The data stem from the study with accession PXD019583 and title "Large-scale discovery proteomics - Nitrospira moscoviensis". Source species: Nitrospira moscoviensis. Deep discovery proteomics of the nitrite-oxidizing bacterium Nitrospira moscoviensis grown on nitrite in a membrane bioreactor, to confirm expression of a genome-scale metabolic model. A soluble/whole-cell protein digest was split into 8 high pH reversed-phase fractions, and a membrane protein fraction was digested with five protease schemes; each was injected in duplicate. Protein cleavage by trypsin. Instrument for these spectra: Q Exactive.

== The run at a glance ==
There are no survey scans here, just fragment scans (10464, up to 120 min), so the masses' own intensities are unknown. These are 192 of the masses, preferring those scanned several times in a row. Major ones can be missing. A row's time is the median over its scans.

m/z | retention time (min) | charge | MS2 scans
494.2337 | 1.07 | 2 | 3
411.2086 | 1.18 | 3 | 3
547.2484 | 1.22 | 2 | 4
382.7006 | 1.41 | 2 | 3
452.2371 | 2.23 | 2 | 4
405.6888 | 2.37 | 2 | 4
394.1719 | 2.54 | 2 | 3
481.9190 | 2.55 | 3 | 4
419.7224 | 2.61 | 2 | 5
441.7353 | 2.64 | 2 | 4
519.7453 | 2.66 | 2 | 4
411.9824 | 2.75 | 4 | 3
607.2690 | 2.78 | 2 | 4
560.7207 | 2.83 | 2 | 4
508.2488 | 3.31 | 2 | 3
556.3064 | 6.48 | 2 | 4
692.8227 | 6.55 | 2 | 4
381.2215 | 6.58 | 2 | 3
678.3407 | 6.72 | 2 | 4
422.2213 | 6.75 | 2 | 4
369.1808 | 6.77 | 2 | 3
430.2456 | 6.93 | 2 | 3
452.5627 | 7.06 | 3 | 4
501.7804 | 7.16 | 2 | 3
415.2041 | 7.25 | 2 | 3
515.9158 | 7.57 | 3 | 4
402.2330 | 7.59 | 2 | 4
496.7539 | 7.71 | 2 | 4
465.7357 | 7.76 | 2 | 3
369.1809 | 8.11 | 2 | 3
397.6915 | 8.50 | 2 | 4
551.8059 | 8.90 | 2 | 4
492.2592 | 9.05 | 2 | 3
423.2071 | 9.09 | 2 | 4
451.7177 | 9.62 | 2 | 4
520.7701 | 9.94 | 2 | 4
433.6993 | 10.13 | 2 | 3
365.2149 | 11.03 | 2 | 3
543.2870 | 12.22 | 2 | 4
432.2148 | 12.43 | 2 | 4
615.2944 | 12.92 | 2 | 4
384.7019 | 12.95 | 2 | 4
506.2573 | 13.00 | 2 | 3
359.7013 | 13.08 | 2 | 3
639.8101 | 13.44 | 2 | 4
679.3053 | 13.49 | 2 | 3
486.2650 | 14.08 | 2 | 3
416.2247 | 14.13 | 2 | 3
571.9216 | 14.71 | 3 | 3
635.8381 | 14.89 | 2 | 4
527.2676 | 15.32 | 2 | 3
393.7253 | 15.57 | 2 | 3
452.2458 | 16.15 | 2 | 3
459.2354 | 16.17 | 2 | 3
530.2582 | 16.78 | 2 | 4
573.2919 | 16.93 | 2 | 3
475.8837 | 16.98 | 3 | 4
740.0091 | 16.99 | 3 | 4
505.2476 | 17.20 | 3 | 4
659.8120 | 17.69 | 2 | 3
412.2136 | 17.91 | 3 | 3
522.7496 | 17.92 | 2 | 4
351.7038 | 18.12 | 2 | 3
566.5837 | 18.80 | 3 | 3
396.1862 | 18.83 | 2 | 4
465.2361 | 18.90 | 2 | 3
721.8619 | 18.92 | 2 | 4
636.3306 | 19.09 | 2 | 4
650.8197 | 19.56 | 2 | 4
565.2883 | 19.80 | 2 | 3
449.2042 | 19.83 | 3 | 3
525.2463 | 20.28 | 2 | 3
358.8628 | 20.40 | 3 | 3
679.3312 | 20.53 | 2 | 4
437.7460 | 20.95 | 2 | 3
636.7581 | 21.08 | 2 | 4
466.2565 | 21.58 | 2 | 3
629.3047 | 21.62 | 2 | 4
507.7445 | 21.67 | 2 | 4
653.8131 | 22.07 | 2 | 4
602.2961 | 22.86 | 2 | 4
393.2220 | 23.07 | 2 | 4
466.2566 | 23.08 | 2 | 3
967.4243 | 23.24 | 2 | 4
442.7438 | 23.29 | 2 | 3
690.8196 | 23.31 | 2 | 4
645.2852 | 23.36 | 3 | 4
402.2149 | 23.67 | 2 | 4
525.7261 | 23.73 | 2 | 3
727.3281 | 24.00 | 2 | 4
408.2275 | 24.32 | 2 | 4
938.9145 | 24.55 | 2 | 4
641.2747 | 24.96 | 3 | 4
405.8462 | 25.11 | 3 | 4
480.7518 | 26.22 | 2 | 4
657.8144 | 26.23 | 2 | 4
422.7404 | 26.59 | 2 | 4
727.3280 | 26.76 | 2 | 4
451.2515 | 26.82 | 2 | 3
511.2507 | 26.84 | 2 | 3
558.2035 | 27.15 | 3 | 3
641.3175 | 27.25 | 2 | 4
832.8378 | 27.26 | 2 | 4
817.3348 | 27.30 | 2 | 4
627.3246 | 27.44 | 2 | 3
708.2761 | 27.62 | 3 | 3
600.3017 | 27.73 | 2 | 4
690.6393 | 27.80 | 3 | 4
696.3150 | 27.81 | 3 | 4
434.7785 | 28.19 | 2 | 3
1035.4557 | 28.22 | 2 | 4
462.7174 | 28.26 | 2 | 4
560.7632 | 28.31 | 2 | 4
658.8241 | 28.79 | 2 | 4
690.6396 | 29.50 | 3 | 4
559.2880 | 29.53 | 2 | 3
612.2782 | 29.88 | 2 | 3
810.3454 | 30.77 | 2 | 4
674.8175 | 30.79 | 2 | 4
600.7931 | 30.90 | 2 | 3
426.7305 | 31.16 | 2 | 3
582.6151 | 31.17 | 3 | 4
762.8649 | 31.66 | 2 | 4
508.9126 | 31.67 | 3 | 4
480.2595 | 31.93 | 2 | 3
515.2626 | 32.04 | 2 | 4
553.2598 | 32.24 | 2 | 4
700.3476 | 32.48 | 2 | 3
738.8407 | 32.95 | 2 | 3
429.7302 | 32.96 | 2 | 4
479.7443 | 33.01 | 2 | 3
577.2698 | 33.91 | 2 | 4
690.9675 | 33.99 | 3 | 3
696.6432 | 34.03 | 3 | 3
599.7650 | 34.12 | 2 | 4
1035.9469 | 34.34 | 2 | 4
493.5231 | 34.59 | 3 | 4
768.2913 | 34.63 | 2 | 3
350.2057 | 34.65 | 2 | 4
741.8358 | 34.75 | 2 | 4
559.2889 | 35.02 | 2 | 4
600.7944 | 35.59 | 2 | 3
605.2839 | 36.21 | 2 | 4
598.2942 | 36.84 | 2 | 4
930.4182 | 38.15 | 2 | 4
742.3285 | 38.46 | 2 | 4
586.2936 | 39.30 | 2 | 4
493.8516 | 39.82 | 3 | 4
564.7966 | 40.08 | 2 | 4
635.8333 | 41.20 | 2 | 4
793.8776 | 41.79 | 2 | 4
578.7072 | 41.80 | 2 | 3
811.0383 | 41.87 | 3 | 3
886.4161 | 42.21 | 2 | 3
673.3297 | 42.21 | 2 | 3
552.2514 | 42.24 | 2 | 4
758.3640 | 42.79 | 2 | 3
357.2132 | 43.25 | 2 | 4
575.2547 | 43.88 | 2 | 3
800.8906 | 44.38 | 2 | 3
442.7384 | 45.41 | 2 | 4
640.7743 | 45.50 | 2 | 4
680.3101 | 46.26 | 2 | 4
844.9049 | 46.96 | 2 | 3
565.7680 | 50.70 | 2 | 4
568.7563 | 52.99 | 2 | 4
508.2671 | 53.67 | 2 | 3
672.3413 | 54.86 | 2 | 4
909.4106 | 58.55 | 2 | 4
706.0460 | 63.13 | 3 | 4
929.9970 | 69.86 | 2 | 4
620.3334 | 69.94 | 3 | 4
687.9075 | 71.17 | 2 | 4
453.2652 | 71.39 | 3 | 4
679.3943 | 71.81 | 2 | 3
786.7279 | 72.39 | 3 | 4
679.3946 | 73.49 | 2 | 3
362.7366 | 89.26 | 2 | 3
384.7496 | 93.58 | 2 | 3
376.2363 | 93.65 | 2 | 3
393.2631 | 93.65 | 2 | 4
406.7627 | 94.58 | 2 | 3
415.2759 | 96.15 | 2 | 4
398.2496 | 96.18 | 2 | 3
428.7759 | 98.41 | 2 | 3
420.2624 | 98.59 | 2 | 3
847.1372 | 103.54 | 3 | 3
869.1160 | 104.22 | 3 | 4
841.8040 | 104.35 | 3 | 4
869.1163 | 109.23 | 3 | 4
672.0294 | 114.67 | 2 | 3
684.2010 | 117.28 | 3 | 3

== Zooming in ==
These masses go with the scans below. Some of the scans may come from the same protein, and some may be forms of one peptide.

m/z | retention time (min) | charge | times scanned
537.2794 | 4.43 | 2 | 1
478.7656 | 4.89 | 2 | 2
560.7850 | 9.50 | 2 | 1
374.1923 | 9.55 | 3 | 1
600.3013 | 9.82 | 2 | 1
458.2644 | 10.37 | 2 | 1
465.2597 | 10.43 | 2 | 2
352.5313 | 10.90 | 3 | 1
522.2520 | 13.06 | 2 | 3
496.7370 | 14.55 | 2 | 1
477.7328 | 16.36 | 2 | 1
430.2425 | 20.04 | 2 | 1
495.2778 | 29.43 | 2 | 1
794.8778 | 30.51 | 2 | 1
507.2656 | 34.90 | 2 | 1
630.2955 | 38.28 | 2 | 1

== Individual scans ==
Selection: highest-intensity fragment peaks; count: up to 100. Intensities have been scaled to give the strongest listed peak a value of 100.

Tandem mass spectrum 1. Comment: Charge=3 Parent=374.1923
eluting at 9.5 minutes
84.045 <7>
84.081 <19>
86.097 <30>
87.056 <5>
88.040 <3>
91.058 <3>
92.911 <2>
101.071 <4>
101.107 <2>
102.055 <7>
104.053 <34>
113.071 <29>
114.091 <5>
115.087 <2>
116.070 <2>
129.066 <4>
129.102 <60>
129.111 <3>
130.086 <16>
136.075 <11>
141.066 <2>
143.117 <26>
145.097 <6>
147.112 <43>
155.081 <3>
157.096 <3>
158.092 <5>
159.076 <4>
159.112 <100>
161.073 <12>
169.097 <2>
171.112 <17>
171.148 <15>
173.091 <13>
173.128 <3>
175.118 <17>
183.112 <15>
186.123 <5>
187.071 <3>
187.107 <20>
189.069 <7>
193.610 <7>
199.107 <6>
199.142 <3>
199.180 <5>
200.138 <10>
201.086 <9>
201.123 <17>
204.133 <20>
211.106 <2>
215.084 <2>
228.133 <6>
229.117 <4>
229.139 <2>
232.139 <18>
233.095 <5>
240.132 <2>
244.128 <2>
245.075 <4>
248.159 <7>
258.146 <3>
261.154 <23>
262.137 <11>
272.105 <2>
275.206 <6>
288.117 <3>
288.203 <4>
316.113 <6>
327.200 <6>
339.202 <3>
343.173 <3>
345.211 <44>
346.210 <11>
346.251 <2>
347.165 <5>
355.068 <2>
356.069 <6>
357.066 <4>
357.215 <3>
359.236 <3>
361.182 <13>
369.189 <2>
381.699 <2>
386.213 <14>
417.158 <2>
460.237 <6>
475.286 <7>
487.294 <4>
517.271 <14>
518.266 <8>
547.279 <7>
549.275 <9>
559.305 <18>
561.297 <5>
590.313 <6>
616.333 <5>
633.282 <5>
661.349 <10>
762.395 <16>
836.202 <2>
Peak identities:
* 147.11 = y1
* 275.21 = y2
* 475.29 = y4
* 590.31 = y5
* 661.35 = y6
* 762.40 = y7
* 381.70 = y7++
* 171.11 = b2
* 228.13 = b3
* 129.10 = y1-H2O
* 130.09 = y1-NH3
* 229.14 = y4-H2O++
* 143.12 = a2
* 200.14 = a3
* 288.12 = internal TAD
* 316.11 = internal ADE
* 417.16 = internal TADE
* 84.05 = imm E-H2O
* 84.08 = imm K-NH3
* 88.04 = imm D
* 101.11 = imm K
* 102.06 = imm E
* 104.05 = imm M
Rank 1: VAGMTADEAKK
Match probability: 0.99
Protein: Ribonuclease Y (rny, A0A0K2GHX4)

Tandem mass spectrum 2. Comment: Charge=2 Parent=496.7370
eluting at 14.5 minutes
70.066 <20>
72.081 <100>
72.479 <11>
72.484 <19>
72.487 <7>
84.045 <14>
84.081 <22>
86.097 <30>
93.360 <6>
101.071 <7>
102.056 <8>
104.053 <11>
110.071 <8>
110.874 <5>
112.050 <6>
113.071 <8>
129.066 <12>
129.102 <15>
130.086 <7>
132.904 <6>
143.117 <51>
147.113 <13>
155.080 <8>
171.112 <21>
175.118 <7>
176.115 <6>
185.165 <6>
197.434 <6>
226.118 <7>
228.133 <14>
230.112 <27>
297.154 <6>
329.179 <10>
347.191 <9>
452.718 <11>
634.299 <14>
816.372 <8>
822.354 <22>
Compared with scan 1, the neutral mass is about 128.10 Da lighter. Recurring here: that scan's b2, b3 and y1. Moved by the same mass: that scan's y4 to 347.19 (y3 here), y7 to 634.30 (y6 here).
Peak identities:
* 147.11 = y1
* 347.19 = y3
* 634.30 = y6
* 822.35 = y8
* 171.11 = b2
* 228.13 = b3
* 129.10 = y1-H2O
* 130.09 = y1-NH3
* 329.18 = y3-H2O
* 143.12 = a2
* 101.07 = internal AG-CO
* 129.07 = internal AG
* 72.08 = imm V
* 84.05 = imm E-H2O
* 84.08 = imm K-NH3
* 102.06 = imm E
* 104.05 = imm M
Rank 1: VAGMTADEAK
Match probability: 0.98
Protein: Ribonuclease Y (rny, A0A0K2GHX4)

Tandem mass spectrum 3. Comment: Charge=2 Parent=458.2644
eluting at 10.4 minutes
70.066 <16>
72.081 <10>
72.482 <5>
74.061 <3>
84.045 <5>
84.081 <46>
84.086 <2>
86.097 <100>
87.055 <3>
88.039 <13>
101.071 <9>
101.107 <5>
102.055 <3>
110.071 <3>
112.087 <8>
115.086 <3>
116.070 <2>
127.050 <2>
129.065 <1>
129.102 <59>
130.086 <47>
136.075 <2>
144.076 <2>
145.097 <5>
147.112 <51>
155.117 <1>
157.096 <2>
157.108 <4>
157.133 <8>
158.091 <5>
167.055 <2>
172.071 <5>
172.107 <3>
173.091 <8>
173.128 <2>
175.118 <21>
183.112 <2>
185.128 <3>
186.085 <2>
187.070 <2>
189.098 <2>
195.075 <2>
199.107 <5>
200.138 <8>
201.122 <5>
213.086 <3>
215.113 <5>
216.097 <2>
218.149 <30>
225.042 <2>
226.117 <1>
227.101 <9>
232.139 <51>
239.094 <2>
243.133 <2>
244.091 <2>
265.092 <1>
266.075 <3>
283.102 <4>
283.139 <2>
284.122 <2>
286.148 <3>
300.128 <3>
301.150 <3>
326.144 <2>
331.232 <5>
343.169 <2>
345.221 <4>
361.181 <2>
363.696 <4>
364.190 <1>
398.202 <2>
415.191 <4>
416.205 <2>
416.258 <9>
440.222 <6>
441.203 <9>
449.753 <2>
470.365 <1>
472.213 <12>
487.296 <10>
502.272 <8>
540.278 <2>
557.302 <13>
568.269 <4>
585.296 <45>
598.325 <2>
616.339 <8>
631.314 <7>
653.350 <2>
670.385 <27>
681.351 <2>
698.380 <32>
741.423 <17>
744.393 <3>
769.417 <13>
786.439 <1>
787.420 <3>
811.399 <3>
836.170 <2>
Peak identities:
* 147.11 = y1
* 218.15 = y2
* 331.23 = y3
* 286.15 = b2
* 415.19 = b3
* 472.21 = b4
* 585.30 = b5
* 698.38 = b6
* 769.42 = b7
* 129.10 = y1-H2O
* 130.09 = y1-NH3
* 200.14 = y2-H2O
* 201.12 = y2-NH3
* 568.27 = b5-NH3
* 681.35 = b6-NH3
* 557.30 = a5
* 670.39 = a6
* 741.42 = a7
* 449.75 = precursor-NH3++
* 157.13 = internal LA-CO
* 185.13 = internal LA
* 187.07 = internal EG
* 84.05 = imm E-H2O
* 84.08 = imm K-NH3
* 86.10 = imm L/I
* 101.11 = imm K
* 102.06 = imm E
* 112.09 = imm R-NH3
Rank 1: REEGLLAK
Match probability: 0.99
Protein: Ribonuclease Y (rny, A0A0K2GHX4)
Another precursor seems to contribute: NGQEAALGR, 2+, precursor 458.23. Ions: b2 172.07, y1 175.12, y2 232.14, b3 300.13, y3 345.22, y4 416.26, y5 487.30, y6 616.34, y7 744.39

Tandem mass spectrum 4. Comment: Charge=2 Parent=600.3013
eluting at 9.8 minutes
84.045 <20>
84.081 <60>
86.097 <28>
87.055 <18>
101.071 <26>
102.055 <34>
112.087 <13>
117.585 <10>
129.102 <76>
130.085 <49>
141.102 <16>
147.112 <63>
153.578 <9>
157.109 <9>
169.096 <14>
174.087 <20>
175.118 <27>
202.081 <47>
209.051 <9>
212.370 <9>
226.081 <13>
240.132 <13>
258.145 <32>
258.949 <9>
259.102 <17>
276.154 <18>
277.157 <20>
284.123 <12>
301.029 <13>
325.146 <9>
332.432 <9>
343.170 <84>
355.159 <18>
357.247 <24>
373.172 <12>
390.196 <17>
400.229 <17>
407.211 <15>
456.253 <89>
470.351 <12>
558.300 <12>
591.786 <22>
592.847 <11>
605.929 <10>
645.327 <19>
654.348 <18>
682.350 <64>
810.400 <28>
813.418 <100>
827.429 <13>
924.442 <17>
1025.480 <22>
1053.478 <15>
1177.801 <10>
Peak identities:
* 147.11 = y1
* 276.15 = y2
* 390.20 = y3
* 343.17 = b3
* 456.25 = b4
* 277.16 = b5++
* 682.35 = b6
* 810.40 = b7
* 924.44 = b8
* 1053.48 = b9
* 129.10 = y1-H2O
* 130.09 = y1-NH3
* 258.15 = y2-H2O
* 373.17 = y3-NH3
* 1025.48 = y9-H2O
* 654.35 = a6
* 591.79 = precursor-NH3++
* 355.16 = internal PEQ
* 84.05 = imm E-H2O
* 84.08 = imm K-NH3
* 86.10 = imm L/I
* 87.06 = imm N
* 101.07 = imm Q
* 102.06 = imm E
* 112.09 = imm R-NH3
Rank 1: RADLPEQNEK
Match probability: 0.99
Protein: Protein HflC (hflC, A0A0K2GHW4)

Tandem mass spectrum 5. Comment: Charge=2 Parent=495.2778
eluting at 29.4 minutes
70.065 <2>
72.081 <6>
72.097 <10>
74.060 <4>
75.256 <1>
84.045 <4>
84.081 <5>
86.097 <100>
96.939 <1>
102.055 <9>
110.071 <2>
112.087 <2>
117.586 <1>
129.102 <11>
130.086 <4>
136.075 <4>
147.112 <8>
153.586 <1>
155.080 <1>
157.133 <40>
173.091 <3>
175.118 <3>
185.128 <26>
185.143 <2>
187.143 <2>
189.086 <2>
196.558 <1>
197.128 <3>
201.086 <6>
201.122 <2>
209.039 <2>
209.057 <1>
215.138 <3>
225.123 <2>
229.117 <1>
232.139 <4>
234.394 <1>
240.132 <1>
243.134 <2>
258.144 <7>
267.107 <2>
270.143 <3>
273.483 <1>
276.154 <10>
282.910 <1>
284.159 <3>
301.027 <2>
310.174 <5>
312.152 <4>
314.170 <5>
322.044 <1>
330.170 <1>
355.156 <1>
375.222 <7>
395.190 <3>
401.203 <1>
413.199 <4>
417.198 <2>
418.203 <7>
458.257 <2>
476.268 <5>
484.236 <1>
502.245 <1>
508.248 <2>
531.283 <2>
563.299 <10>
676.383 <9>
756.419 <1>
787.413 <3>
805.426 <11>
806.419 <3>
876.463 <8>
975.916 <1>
Peak identities:
* 147.11 = y1
* 276.15 = y2
* 375.22 = y3
* 476.27 = y4
* 563.30 = y5
* 676.38 = y6
* 805.43 = y7
* 876.46 = y8
* 185.13 = b2
* 314.17 = b3
* 129.10 = y1-H2O
* 130.09 = y1-NH3
* 258.14 = y2-H2O
* 458.26 = y4-H2O
* 787.41 = y7-H2O
* 157.13 = a2
* 173.09 = internal AE-CO
* 189.09 = internal ST
* 201.09 = internal AE
* 201.12 = internal LS
* 215.14 = internal EL-CO
* 225.12 = internal EL-H2O
* 229.12 = internal VE
* 243.13 = internal EL
* 401.20 = internal AELS
* 417.20 = internal STVE
* 72.08 = imm V
* 74.06 = imm T
* 84.05 = imm E-H2O
* 84.08 = imm K-NH3
* 86.10 = imm L/I
* 102.06 = imm E
Rank 1: LAELSTVEK
Match probability: 0.99
Protein: Ribonuclease Y (rny, A0A0K2GHX4)

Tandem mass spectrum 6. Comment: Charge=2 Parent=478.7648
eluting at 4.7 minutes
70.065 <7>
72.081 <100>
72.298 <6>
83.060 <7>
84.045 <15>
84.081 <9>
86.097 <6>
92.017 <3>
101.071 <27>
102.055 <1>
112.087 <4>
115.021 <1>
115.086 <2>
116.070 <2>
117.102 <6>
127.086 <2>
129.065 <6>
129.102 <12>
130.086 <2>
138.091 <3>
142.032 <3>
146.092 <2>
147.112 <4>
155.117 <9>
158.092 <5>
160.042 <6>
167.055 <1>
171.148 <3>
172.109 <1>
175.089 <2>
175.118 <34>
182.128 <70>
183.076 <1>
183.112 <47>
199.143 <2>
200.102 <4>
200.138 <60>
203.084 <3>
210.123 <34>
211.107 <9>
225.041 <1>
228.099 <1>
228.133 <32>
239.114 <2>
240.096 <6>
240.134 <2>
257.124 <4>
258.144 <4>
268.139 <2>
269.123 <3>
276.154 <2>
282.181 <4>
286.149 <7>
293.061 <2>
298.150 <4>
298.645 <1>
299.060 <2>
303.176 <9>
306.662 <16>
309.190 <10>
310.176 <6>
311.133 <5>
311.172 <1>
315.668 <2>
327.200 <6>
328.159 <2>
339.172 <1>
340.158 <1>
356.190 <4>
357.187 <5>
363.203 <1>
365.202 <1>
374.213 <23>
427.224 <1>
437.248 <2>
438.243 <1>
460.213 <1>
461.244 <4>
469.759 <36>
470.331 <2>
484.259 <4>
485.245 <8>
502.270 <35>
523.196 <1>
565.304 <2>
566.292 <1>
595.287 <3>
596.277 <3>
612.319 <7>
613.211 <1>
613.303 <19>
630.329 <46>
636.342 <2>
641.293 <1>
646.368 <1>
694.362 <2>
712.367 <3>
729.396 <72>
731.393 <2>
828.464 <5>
Peak identities:
* 175.12 = y1
* 303.18 = y2
* 374.21 = y3
* 502.27 = y4
* 630.33 = y5
* 315.67 = y5++
* 729.40 = y6
* 365.20 = y6++
* 828.46 = y7
* 228.13 = b2
* 327.20 = b3
* 158.09 = y1-NH3
* 286.15 = y2-NH3
* 357.19 = y3-NH3
* 484.26 = y4-H2O
* 485.25 = y4-NH3
* 613.30 = y5-NH3
* 712.37 = y6-NH3
* 210.12 = b2-H2O
* 211.11 = b2-NH3
* 309.19 = b3-H2O
* 310.18 = b3-NH3
* 437.25 = b4-H2O
* 565.30 = b5-H2O
* 566.29 = b5-NH3
* 636.34 = b6-H2O
* 101.07 = a1
* 200.14 = a2
* 469.76 = precursor-H2O++
* 171.15 = internal VV-CO
* 172.11 = internal QA-CO
* 199.14 = internal VV
* 200.10 = internal QA
* 257.12 = internal QQ
* 328.16 = internal QQA
* 356.19 = internal VQQ
* 72.08 = imm V
* 84.05 = imm Q-NH3
* 112.09 = imm R-NH3
Rank 1: QVVQQAQR
Match probability: 0.99
Protein: Ribonuclease Y (rny, A0A0K2GHX4)

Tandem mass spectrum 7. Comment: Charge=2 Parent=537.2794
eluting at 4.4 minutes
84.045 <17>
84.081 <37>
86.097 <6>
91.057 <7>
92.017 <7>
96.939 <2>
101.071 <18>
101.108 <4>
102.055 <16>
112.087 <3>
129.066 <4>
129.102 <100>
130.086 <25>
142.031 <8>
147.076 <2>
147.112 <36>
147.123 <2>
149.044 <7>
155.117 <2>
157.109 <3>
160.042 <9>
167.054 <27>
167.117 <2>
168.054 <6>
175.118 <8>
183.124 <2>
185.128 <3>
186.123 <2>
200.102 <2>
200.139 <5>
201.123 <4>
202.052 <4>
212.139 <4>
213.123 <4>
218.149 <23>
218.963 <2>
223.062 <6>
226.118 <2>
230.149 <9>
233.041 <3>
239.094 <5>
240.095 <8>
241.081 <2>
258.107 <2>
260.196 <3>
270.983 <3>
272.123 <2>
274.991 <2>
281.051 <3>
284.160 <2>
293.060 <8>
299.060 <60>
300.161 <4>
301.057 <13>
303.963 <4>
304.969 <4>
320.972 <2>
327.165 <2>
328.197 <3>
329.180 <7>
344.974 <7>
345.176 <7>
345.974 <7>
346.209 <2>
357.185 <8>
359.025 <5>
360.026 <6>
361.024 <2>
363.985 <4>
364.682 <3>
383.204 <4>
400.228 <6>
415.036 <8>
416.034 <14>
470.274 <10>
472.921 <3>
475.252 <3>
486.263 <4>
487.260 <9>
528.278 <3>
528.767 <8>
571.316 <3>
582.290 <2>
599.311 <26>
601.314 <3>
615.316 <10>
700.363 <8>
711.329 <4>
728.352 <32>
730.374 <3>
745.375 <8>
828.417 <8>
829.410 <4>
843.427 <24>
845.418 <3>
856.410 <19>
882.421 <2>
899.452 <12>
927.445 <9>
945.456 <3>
Peak identities:
* 147.11 = y1
* 218.15 = y2
* 346.21 = y3
* 475.25 = y4
* 357.19 = b3
* 470.27 = b4
* 599.31 = b5
* 300.16 = b5++
* 728.35 = b6
* 364.68 = b6++
* 856.41 = b7
* 927.45 = b8
* 129.10 = y1-H2O
* 130.09 = y1-NH3
* 200.14 = y2-H2O
* 201.12 = y2-NH3
* 328.20 = y3-H2O
* 329.18 = y3-NH3
* 700.36 = y6-NH3
* 828.42 = y7-H2O
* 899.45 = y8-H2O
* 582.29 = b5-NH3
* 711.33 = b6-NH3
* 571.32 = a5
* 528.28 = precursor-H2O++
* 528.77 = precursor-NH3++
* 84.05 = imm E-H2O
* 84.08 = imm K-NH3
* 86.10 = imm L/I
* 101.07 = imm Q
* 101.11 = imm K
* 102.06 = imm E
* 112.09 = imm R-NH3
Rank 1: RAELEEQAK
Match probability: 0.99
Protein: Ribonuclease Y (rny, A0A0K2GHX4)

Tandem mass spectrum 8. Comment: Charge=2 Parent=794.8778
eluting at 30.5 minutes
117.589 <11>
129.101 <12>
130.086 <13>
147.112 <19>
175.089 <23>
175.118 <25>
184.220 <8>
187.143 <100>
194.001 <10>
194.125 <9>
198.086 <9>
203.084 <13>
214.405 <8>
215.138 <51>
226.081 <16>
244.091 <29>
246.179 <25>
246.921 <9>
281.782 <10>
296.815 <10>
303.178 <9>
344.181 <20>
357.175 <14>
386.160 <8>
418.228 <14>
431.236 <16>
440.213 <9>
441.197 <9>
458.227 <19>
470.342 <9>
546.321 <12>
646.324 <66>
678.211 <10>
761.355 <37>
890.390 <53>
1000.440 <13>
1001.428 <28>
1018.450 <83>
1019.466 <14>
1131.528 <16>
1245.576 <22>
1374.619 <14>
Peak identities:
* 175.12 = y1
* 303.18 = y2
* 431.24 = y3
* 646.32 = y6
* 761.36 = y7
* 890.39 = y8
* 1018.45 = y9
* 1131.53 = y10
* 1245.58 = y11
* 1374.62 = y12
* 215.14 = b2
* 344.18 = b3
* 458.23 = b4
* 1000.44 = b9
* 1001.43 = y9-NH3
* 440.21 = b4-H2O
* 441.20 = b4-NH3
* 187.14 = a2
* 226.08 = internal EN-H2O
* 244.09 = internal EN
* 357.18 = internal LEN
Rank 1: TLENIQEDGSAQQR
Match probability: 0.99
Protein: Putative Wzy family polymerase, exosortase system type 1 associated (NITMOv2_3381, A0A0K2GFN4)

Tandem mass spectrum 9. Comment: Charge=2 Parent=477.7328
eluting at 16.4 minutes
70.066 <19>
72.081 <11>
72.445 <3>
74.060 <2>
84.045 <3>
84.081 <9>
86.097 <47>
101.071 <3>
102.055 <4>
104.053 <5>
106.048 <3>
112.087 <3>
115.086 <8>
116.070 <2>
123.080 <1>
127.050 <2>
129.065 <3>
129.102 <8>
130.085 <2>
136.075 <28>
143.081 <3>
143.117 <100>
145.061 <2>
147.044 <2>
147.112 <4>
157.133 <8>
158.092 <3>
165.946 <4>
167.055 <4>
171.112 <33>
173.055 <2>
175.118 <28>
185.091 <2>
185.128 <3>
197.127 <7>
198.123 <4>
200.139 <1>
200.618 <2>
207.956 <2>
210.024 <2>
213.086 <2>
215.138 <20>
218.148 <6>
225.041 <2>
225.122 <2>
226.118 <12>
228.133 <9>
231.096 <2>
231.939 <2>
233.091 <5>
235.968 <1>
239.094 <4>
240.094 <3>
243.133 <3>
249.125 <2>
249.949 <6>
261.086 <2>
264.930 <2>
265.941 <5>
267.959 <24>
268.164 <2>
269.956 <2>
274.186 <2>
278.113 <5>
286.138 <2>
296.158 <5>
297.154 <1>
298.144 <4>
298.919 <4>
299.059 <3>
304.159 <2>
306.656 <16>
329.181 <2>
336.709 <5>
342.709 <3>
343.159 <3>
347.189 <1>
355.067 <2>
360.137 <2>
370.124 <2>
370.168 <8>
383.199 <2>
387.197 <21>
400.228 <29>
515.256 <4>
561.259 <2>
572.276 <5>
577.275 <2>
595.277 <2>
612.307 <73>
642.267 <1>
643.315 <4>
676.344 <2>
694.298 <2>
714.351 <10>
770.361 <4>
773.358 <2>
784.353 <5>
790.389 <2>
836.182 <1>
Peak identities:
* 175.12 = y1
* 387.20 = y3
* 515.26 = y4
* 612.31 = y5
* 306.66 = y5++
* 784.35 = y7
* 171.11 = b2
* 228.13 = b3
* 343.16 = b4
* 158.09 = y1-NH3
* 370.17 = y3-NH3
* 249.13 = y4-H2O++
* 595.28 = y5-NH3
* 298.14 = y5-NH3++
* 143.12 = a2
* 200.14 = a3
* 145.06 = internal GD-CO
* 173.06 = internal GD
* 185.09 = internal DP-CO
* 198.12 = internal PQ-CO
* 213.09 = internal DP
* 226.12 = internal PQ
* 286.14 = internal LGD
* 70.07 = imm P
* 84.05 = imm Q-NH3
* 86.10 = imm L/I
* 101.07 = imm Q
* 112.09 = imm R-NH3
Rank 1: GLGDPQPDR
Match probability: 0.98
Protein: Cytochrome c (NITMOv2_3980, A0A0K2GHM1)

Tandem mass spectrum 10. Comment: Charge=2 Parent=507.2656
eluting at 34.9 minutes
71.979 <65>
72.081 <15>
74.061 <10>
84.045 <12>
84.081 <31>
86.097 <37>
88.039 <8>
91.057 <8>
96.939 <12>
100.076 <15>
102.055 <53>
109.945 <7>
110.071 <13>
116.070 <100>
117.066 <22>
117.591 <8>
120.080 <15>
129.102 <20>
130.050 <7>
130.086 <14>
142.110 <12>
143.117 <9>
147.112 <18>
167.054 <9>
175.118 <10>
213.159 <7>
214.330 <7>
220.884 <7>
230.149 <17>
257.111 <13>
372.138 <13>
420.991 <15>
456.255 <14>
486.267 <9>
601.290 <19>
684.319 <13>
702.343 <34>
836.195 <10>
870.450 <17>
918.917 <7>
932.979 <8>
Peak identities:
* 116.07 = y1
* 486.27 = b4
* 601.29 = b5
* 702.34 = b6
* 684.32 = b6-H2O
* 74.06 = a1
* 72.08 = imm V
* 86.10 = imm L/I
* 88.04 = imm D
Rank 1: TRLDDTPVP
Match probability: 0.70
Competing matches: anything else 0.30
Protein: Uncharacterized protein (NITMOv2_3422, A0A0K2GG25), if the peptide is right

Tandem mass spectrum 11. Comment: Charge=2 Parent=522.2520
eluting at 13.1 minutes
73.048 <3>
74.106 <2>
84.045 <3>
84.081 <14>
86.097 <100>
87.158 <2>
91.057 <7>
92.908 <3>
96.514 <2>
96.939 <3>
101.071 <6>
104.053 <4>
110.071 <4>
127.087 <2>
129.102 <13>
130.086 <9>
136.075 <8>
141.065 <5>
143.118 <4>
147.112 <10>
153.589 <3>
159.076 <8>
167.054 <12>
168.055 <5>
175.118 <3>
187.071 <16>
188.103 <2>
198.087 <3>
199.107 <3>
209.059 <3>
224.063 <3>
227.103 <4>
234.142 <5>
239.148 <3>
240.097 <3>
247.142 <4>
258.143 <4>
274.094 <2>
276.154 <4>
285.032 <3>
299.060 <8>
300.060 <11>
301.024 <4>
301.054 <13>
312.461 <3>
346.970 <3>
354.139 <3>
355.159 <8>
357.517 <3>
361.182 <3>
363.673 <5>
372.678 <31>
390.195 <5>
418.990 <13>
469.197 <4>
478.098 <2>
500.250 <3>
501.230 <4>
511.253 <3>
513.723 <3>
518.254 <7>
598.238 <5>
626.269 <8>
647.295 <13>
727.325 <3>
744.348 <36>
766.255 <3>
Against scan 4, the neutral mass is about 156.10 Da lighter. Recurring here: scan 4's y1, y2 and y3. Shifted by that mass: scan 4's b3 to 187.07 (b2 here).
Peak identities:
* 147.11 = y1
* 276.15 = y2
* 390.20 = y3
* 518.25 = y4
* 647.30 = y5
* 744.35 = y6
* 372.68 = y6++
* 187.07 = b2
* 129.10 = y1-H2O
* 130.09 = y1-NH3
* 258.14 = y2-H2O
* 501.23 = y4-NH3
* 727.33 = y6-NH3
* 363.67 = y6-H2O++
* 159.08 = a2
* 199.11 = internal PE-CO
* 227.10 = internal PE
* 355.16 = internal PEQ
* 84.05 = imm E-H2O
* 84.08 = imm K-NH3
* 86.10 = imm L/I
* 101.07 = imm Q
Rank 1: ADLPEQNEK
Match probability: 0.99
Protein: Protein HflC (hflC, A0A0K2GHW4)

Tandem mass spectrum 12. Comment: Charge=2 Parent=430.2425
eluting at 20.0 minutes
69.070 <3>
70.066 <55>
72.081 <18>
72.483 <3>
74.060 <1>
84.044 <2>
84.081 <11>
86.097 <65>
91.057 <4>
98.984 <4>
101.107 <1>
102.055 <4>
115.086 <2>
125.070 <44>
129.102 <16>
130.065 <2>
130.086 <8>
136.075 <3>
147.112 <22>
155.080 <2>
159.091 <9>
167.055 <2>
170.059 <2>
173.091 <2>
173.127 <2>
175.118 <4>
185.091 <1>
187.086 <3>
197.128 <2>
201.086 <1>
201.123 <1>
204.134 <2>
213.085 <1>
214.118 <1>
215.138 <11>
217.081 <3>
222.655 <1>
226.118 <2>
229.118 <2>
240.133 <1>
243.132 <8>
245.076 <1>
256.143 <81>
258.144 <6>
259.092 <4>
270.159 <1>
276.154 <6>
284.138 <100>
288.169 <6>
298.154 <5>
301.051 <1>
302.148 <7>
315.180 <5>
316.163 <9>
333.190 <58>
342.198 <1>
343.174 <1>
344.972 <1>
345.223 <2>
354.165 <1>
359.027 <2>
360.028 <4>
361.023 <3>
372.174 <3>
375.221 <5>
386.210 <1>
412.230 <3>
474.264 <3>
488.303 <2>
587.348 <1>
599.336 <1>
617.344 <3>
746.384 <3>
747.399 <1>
Peak identities:
* 147.11 = y1
* 276.15 = y2
* 375.22 = y3
* 488.30 = y4
* 617.34 = y5
* 746.38 = y6
* 243.13 = b2
* 372.17 = b3
* 129.10 = y1-H2O
* 130.09 = y1-NH3
* 258.14 = y2-H2O
* 599.34 = y5-H2O
* 354.17 = b3-H2O
* 215.14 = a2
* 342.20 = internal EIV
* 72.08 = imm V
* 84.04 = imm E-H2O
* 84.08 = imm K-NH3
* 86.10 = imm L/I
* 101.11 = imm K
* 102.06 = imm E
Rank 1: IEEIVEK
Match probability: 0.99
Protein: Ribonuclease Y (rny, A0A0K2GHX4)

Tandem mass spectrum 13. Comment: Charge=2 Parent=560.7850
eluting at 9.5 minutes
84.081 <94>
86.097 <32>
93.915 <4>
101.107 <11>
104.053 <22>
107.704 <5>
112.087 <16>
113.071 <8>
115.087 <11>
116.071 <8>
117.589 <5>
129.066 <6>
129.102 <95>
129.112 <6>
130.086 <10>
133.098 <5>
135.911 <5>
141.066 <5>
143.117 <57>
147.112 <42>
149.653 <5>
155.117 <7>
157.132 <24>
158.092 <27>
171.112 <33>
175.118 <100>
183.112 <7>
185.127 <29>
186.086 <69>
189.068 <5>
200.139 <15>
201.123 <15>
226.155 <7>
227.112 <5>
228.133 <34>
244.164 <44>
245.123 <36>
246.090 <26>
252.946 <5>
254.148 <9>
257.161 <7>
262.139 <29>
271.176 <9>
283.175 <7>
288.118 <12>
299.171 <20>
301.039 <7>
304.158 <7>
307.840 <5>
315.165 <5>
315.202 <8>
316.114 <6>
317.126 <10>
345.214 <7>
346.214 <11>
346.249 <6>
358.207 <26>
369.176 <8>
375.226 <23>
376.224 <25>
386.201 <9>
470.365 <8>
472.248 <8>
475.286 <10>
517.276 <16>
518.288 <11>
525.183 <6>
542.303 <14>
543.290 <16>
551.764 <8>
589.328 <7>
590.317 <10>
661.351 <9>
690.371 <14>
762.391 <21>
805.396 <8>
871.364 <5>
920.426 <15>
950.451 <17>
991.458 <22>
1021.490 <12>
The same neutral mass as scan 1, in a different charge state and at about the same time. Shared peaks include that scan's b2, b3, y1, y4, y5, y6 and y7.
Peak identities:
* 147.11 = y1
* 346.25 = y3
* 475.29 = y4
* 590.32 = y5
* 661.35 = y6
* 762.39 = y7
* 950.45 = y9
* 1021.49 = y10
* 171.11 = b2
* 228.13 = b3
* 129.10 = y1-H2O
* 130.09 = y1-NH3
* 143.12 = a2
* 200.14 = a3
* 288.12 = internal TAD
* 316.11 = internal ADE
* 84.08 = imm K-NH3
* 101.11 = imm K
* 104.05 = imm M
Rank 1: VAGMTADEAKK
Match probability: 0.99
Protein: Ribonuclease Y (rny, A0A0K2GHX4)

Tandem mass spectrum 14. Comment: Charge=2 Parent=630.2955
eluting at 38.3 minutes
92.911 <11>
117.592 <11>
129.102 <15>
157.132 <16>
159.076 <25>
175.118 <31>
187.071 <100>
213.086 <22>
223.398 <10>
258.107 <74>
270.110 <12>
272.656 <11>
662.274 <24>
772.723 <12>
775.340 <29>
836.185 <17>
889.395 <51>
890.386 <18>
Peak identities:
* 175.12 = y1
* 662.27 = y5
* 889.40 = y7
* 187.07 = b2
* 258.11 = b3
* 159.08 = a2
Rank 1: DAALNLDQEDR
Match probability: 0.90
Protein: 3-oxoacyl-[acyl-carrier-protein] synthase 2 (fabF, A0A0K2G7X6)

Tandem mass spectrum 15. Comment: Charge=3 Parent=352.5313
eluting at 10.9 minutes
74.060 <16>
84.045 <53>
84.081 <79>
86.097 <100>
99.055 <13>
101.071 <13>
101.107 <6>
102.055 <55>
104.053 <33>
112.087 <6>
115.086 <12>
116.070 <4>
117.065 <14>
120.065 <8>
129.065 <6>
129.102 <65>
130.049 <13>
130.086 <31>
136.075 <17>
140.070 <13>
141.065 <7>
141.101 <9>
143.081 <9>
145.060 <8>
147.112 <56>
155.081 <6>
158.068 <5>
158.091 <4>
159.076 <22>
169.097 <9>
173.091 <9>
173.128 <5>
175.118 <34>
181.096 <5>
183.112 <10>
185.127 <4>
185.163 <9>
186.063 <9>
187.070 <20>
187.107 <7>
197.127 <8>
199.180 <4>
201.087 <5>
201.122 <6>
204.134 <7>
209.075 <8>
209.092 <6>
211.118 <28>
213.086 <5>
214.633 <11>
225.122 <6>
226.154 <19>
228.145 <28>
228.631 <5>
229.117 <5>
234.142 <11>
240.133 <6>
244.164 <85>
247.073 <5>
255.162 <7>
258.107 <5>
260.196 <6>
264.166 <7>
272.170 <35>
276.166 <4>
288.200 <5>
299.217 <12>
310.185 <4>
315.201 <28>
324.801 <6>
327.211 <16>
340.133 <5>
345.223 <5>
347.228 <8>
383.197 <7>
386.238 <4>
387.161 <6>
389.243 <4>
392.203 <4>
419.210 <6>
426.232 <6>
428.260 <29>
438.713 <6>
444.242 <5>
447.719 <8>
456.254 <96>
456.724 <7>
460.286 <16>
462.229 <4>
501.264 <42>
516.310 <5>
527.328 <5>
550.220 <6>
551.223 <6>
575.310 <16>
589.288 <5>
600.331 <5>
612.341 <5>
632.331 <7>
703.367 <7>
Peak identities:
* 147.11 = y1
* 74.06 = y1++
* 244.16 = y2
* 315.20 = y3
* 444.24 = y4
* 501.26 = y5
* 600.33 = y6
* 228.15 = b2
* 327.21 = b3
* 456.25 = b4
* 228.63 = b4++
* 612.34 = b6
* 129.10 = y1-H2O
* 130.09 = y1-NH3
* 226.15 = y2-H2O
* 426.23 = y4-H2O
* 211.12 = b2-NH3
* 310.19 = b3-NH3
* 299.22 = a3
* 428.26 = a4
* 258.11 = internal GEA
* 84.05 = imm E-H2O
* 84.08 = imm K-NH3
* 101.11 = imm K
* 102.06 = imm E
* 112.09 = imm R-NH3
Rank 1: ARVEVGEAPK
Match probability: 0.99
Protein: Uncharacterized protein (NITMOv2_3422, A0A0K2GG25)

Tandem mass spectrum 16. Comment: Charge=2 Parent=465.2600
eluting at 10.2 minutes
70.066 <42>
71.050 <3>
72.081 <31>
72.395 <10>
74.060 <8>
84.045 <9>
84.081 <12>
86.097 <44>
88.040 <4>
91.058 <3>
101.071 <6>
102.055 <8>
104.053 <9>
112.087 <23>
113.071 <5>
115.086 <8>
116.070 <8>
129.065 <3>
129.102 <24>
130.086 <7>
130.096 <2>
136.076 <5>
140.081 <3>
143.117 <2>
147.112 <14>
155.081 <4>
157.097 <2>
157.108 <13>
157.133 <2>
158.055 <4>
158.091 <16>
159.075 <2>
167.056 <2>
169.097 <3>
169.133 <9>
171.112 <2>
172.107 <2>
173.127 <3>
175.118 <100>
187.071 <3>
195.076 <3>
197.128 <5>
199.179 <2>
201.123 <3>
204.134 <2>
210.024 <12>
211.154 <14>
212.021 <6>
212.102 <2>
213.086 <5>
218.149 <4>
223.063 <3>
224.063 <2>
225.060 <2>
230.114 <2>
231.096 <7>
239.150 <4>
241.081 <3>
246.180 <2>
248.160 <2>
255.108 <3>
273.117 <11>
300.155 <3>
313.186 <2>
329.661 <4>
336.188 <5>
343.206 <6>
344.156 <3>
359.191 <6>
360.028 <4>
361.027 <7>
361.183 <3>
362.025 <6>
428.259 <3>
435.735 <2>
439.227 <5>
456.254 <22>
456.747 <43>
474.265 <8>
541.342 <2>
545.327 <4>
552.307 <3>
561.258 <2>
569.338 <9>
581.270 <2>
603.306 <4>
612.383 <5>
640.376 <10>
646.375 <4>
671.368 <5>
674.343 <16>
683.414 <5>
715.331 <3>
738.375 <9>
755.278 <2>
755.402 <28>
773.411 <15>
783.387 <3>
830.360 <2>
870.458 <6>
Peak identities:
* 175.12 = y1
* 361.18 = y3
* 474.27 = y4
* 603.31 = y5
* 674.34 = y6
* 773.41 = y7
* 456.25 = b4
* 569.34 = b5
* 640.38 = b6
* 755.40 = b7
* 157.11 = y1-H2O
* 158.09 = y1-NH3
* 273.12 = y2-NH3
* 344.16 = y3-NH3
* 239.15 = b2-NH3
* 439.23 = b4-NH3
* 552.31 = b5-NH3
* 738.38 = b7-NH3
* 428.26 = a4
* 541.34 = a5
* 612.38 = a6
* 456.75 = precursor-NH3++
* 143.12 = internal VA-CO
* 159.08 = internal AD-CO
* 171.11 = internal VA
* 187.07 = internal AD
* 300.16 = internal VAE
* 72.08 = imm V
* 84.05 = imm E-H2O
* 86.10 = imm L/I
* 88.04 = imm D
* 102.06 = imm E
* 112.09 = imm R-NH3
Rank 1: RVAELADR
Match probability: 0.99
Protein: Putative Sulfite reductase, contains SirA-like domain (NITMOv2_0334, A0A0K2G838)

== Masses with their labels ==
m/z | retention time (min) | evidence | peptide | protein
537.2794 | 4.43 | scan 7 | RAELEEQAK | rny
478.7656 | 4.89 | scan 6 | QVVQQAQR | rny
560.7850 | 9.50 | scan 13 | VAGMTADEAKK | rny
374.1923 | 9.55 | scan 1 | VAGMTADEAKK | rny
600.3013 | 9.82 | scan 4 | RADLPEQNEK | hflC
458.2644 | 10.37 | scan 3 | REEGLLAK | rny
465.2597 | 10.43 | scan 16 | RVAELADR | Putative Sulfite reductase, contains SirA-like domain (A0A0K2G838)
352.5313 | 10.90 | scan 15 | ARVEVGEAPK | Uncharacterized protein (A0A0K2GG25)
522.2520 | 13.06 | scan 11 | ADLPEQNEK | hflC
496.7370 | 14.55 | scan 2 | VAGMTADEAK | rny
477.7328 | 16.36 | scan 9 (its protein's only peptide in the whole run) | GLGDPQPDR | Cytochrome c (A0A0K2GHM1) (rests on one peptide)
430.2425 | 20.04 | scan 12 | IEEIVEK | rny
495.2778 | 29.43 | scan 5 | LAELSTVEK | rny
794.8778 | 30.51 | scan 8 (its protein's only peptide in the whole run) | TLENIQEDGSAQQR | Putative Wzy family polymerase, exosortase system type 1 associated (A0A0K2GFN4) (rests on one peptide)
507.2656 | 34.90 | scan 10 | TRLDDTPVP (uncertain) | Uncharacterized protein (A0A0K2GG25), if the peptide is right
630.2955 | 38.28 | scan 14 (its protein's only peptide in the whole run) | DAALNLDQEDR | fabF (rests on one peptide)

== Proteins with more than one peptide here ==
- Scans 1, 2, 3, 5, 6, 7, 12 and 13: 7 peptides of Ribonuclease Y (rny, A0A0K2GHX4). These scans cover residues 46-62, 94-102, 135-142, 160-170 and 297-303 of its 533 residues.
- Scans 4 and 11: 2 peptides of Protein HflC (hflC, A0A0K2GHW4). These scans cover residues 170-179 of its 286 residues.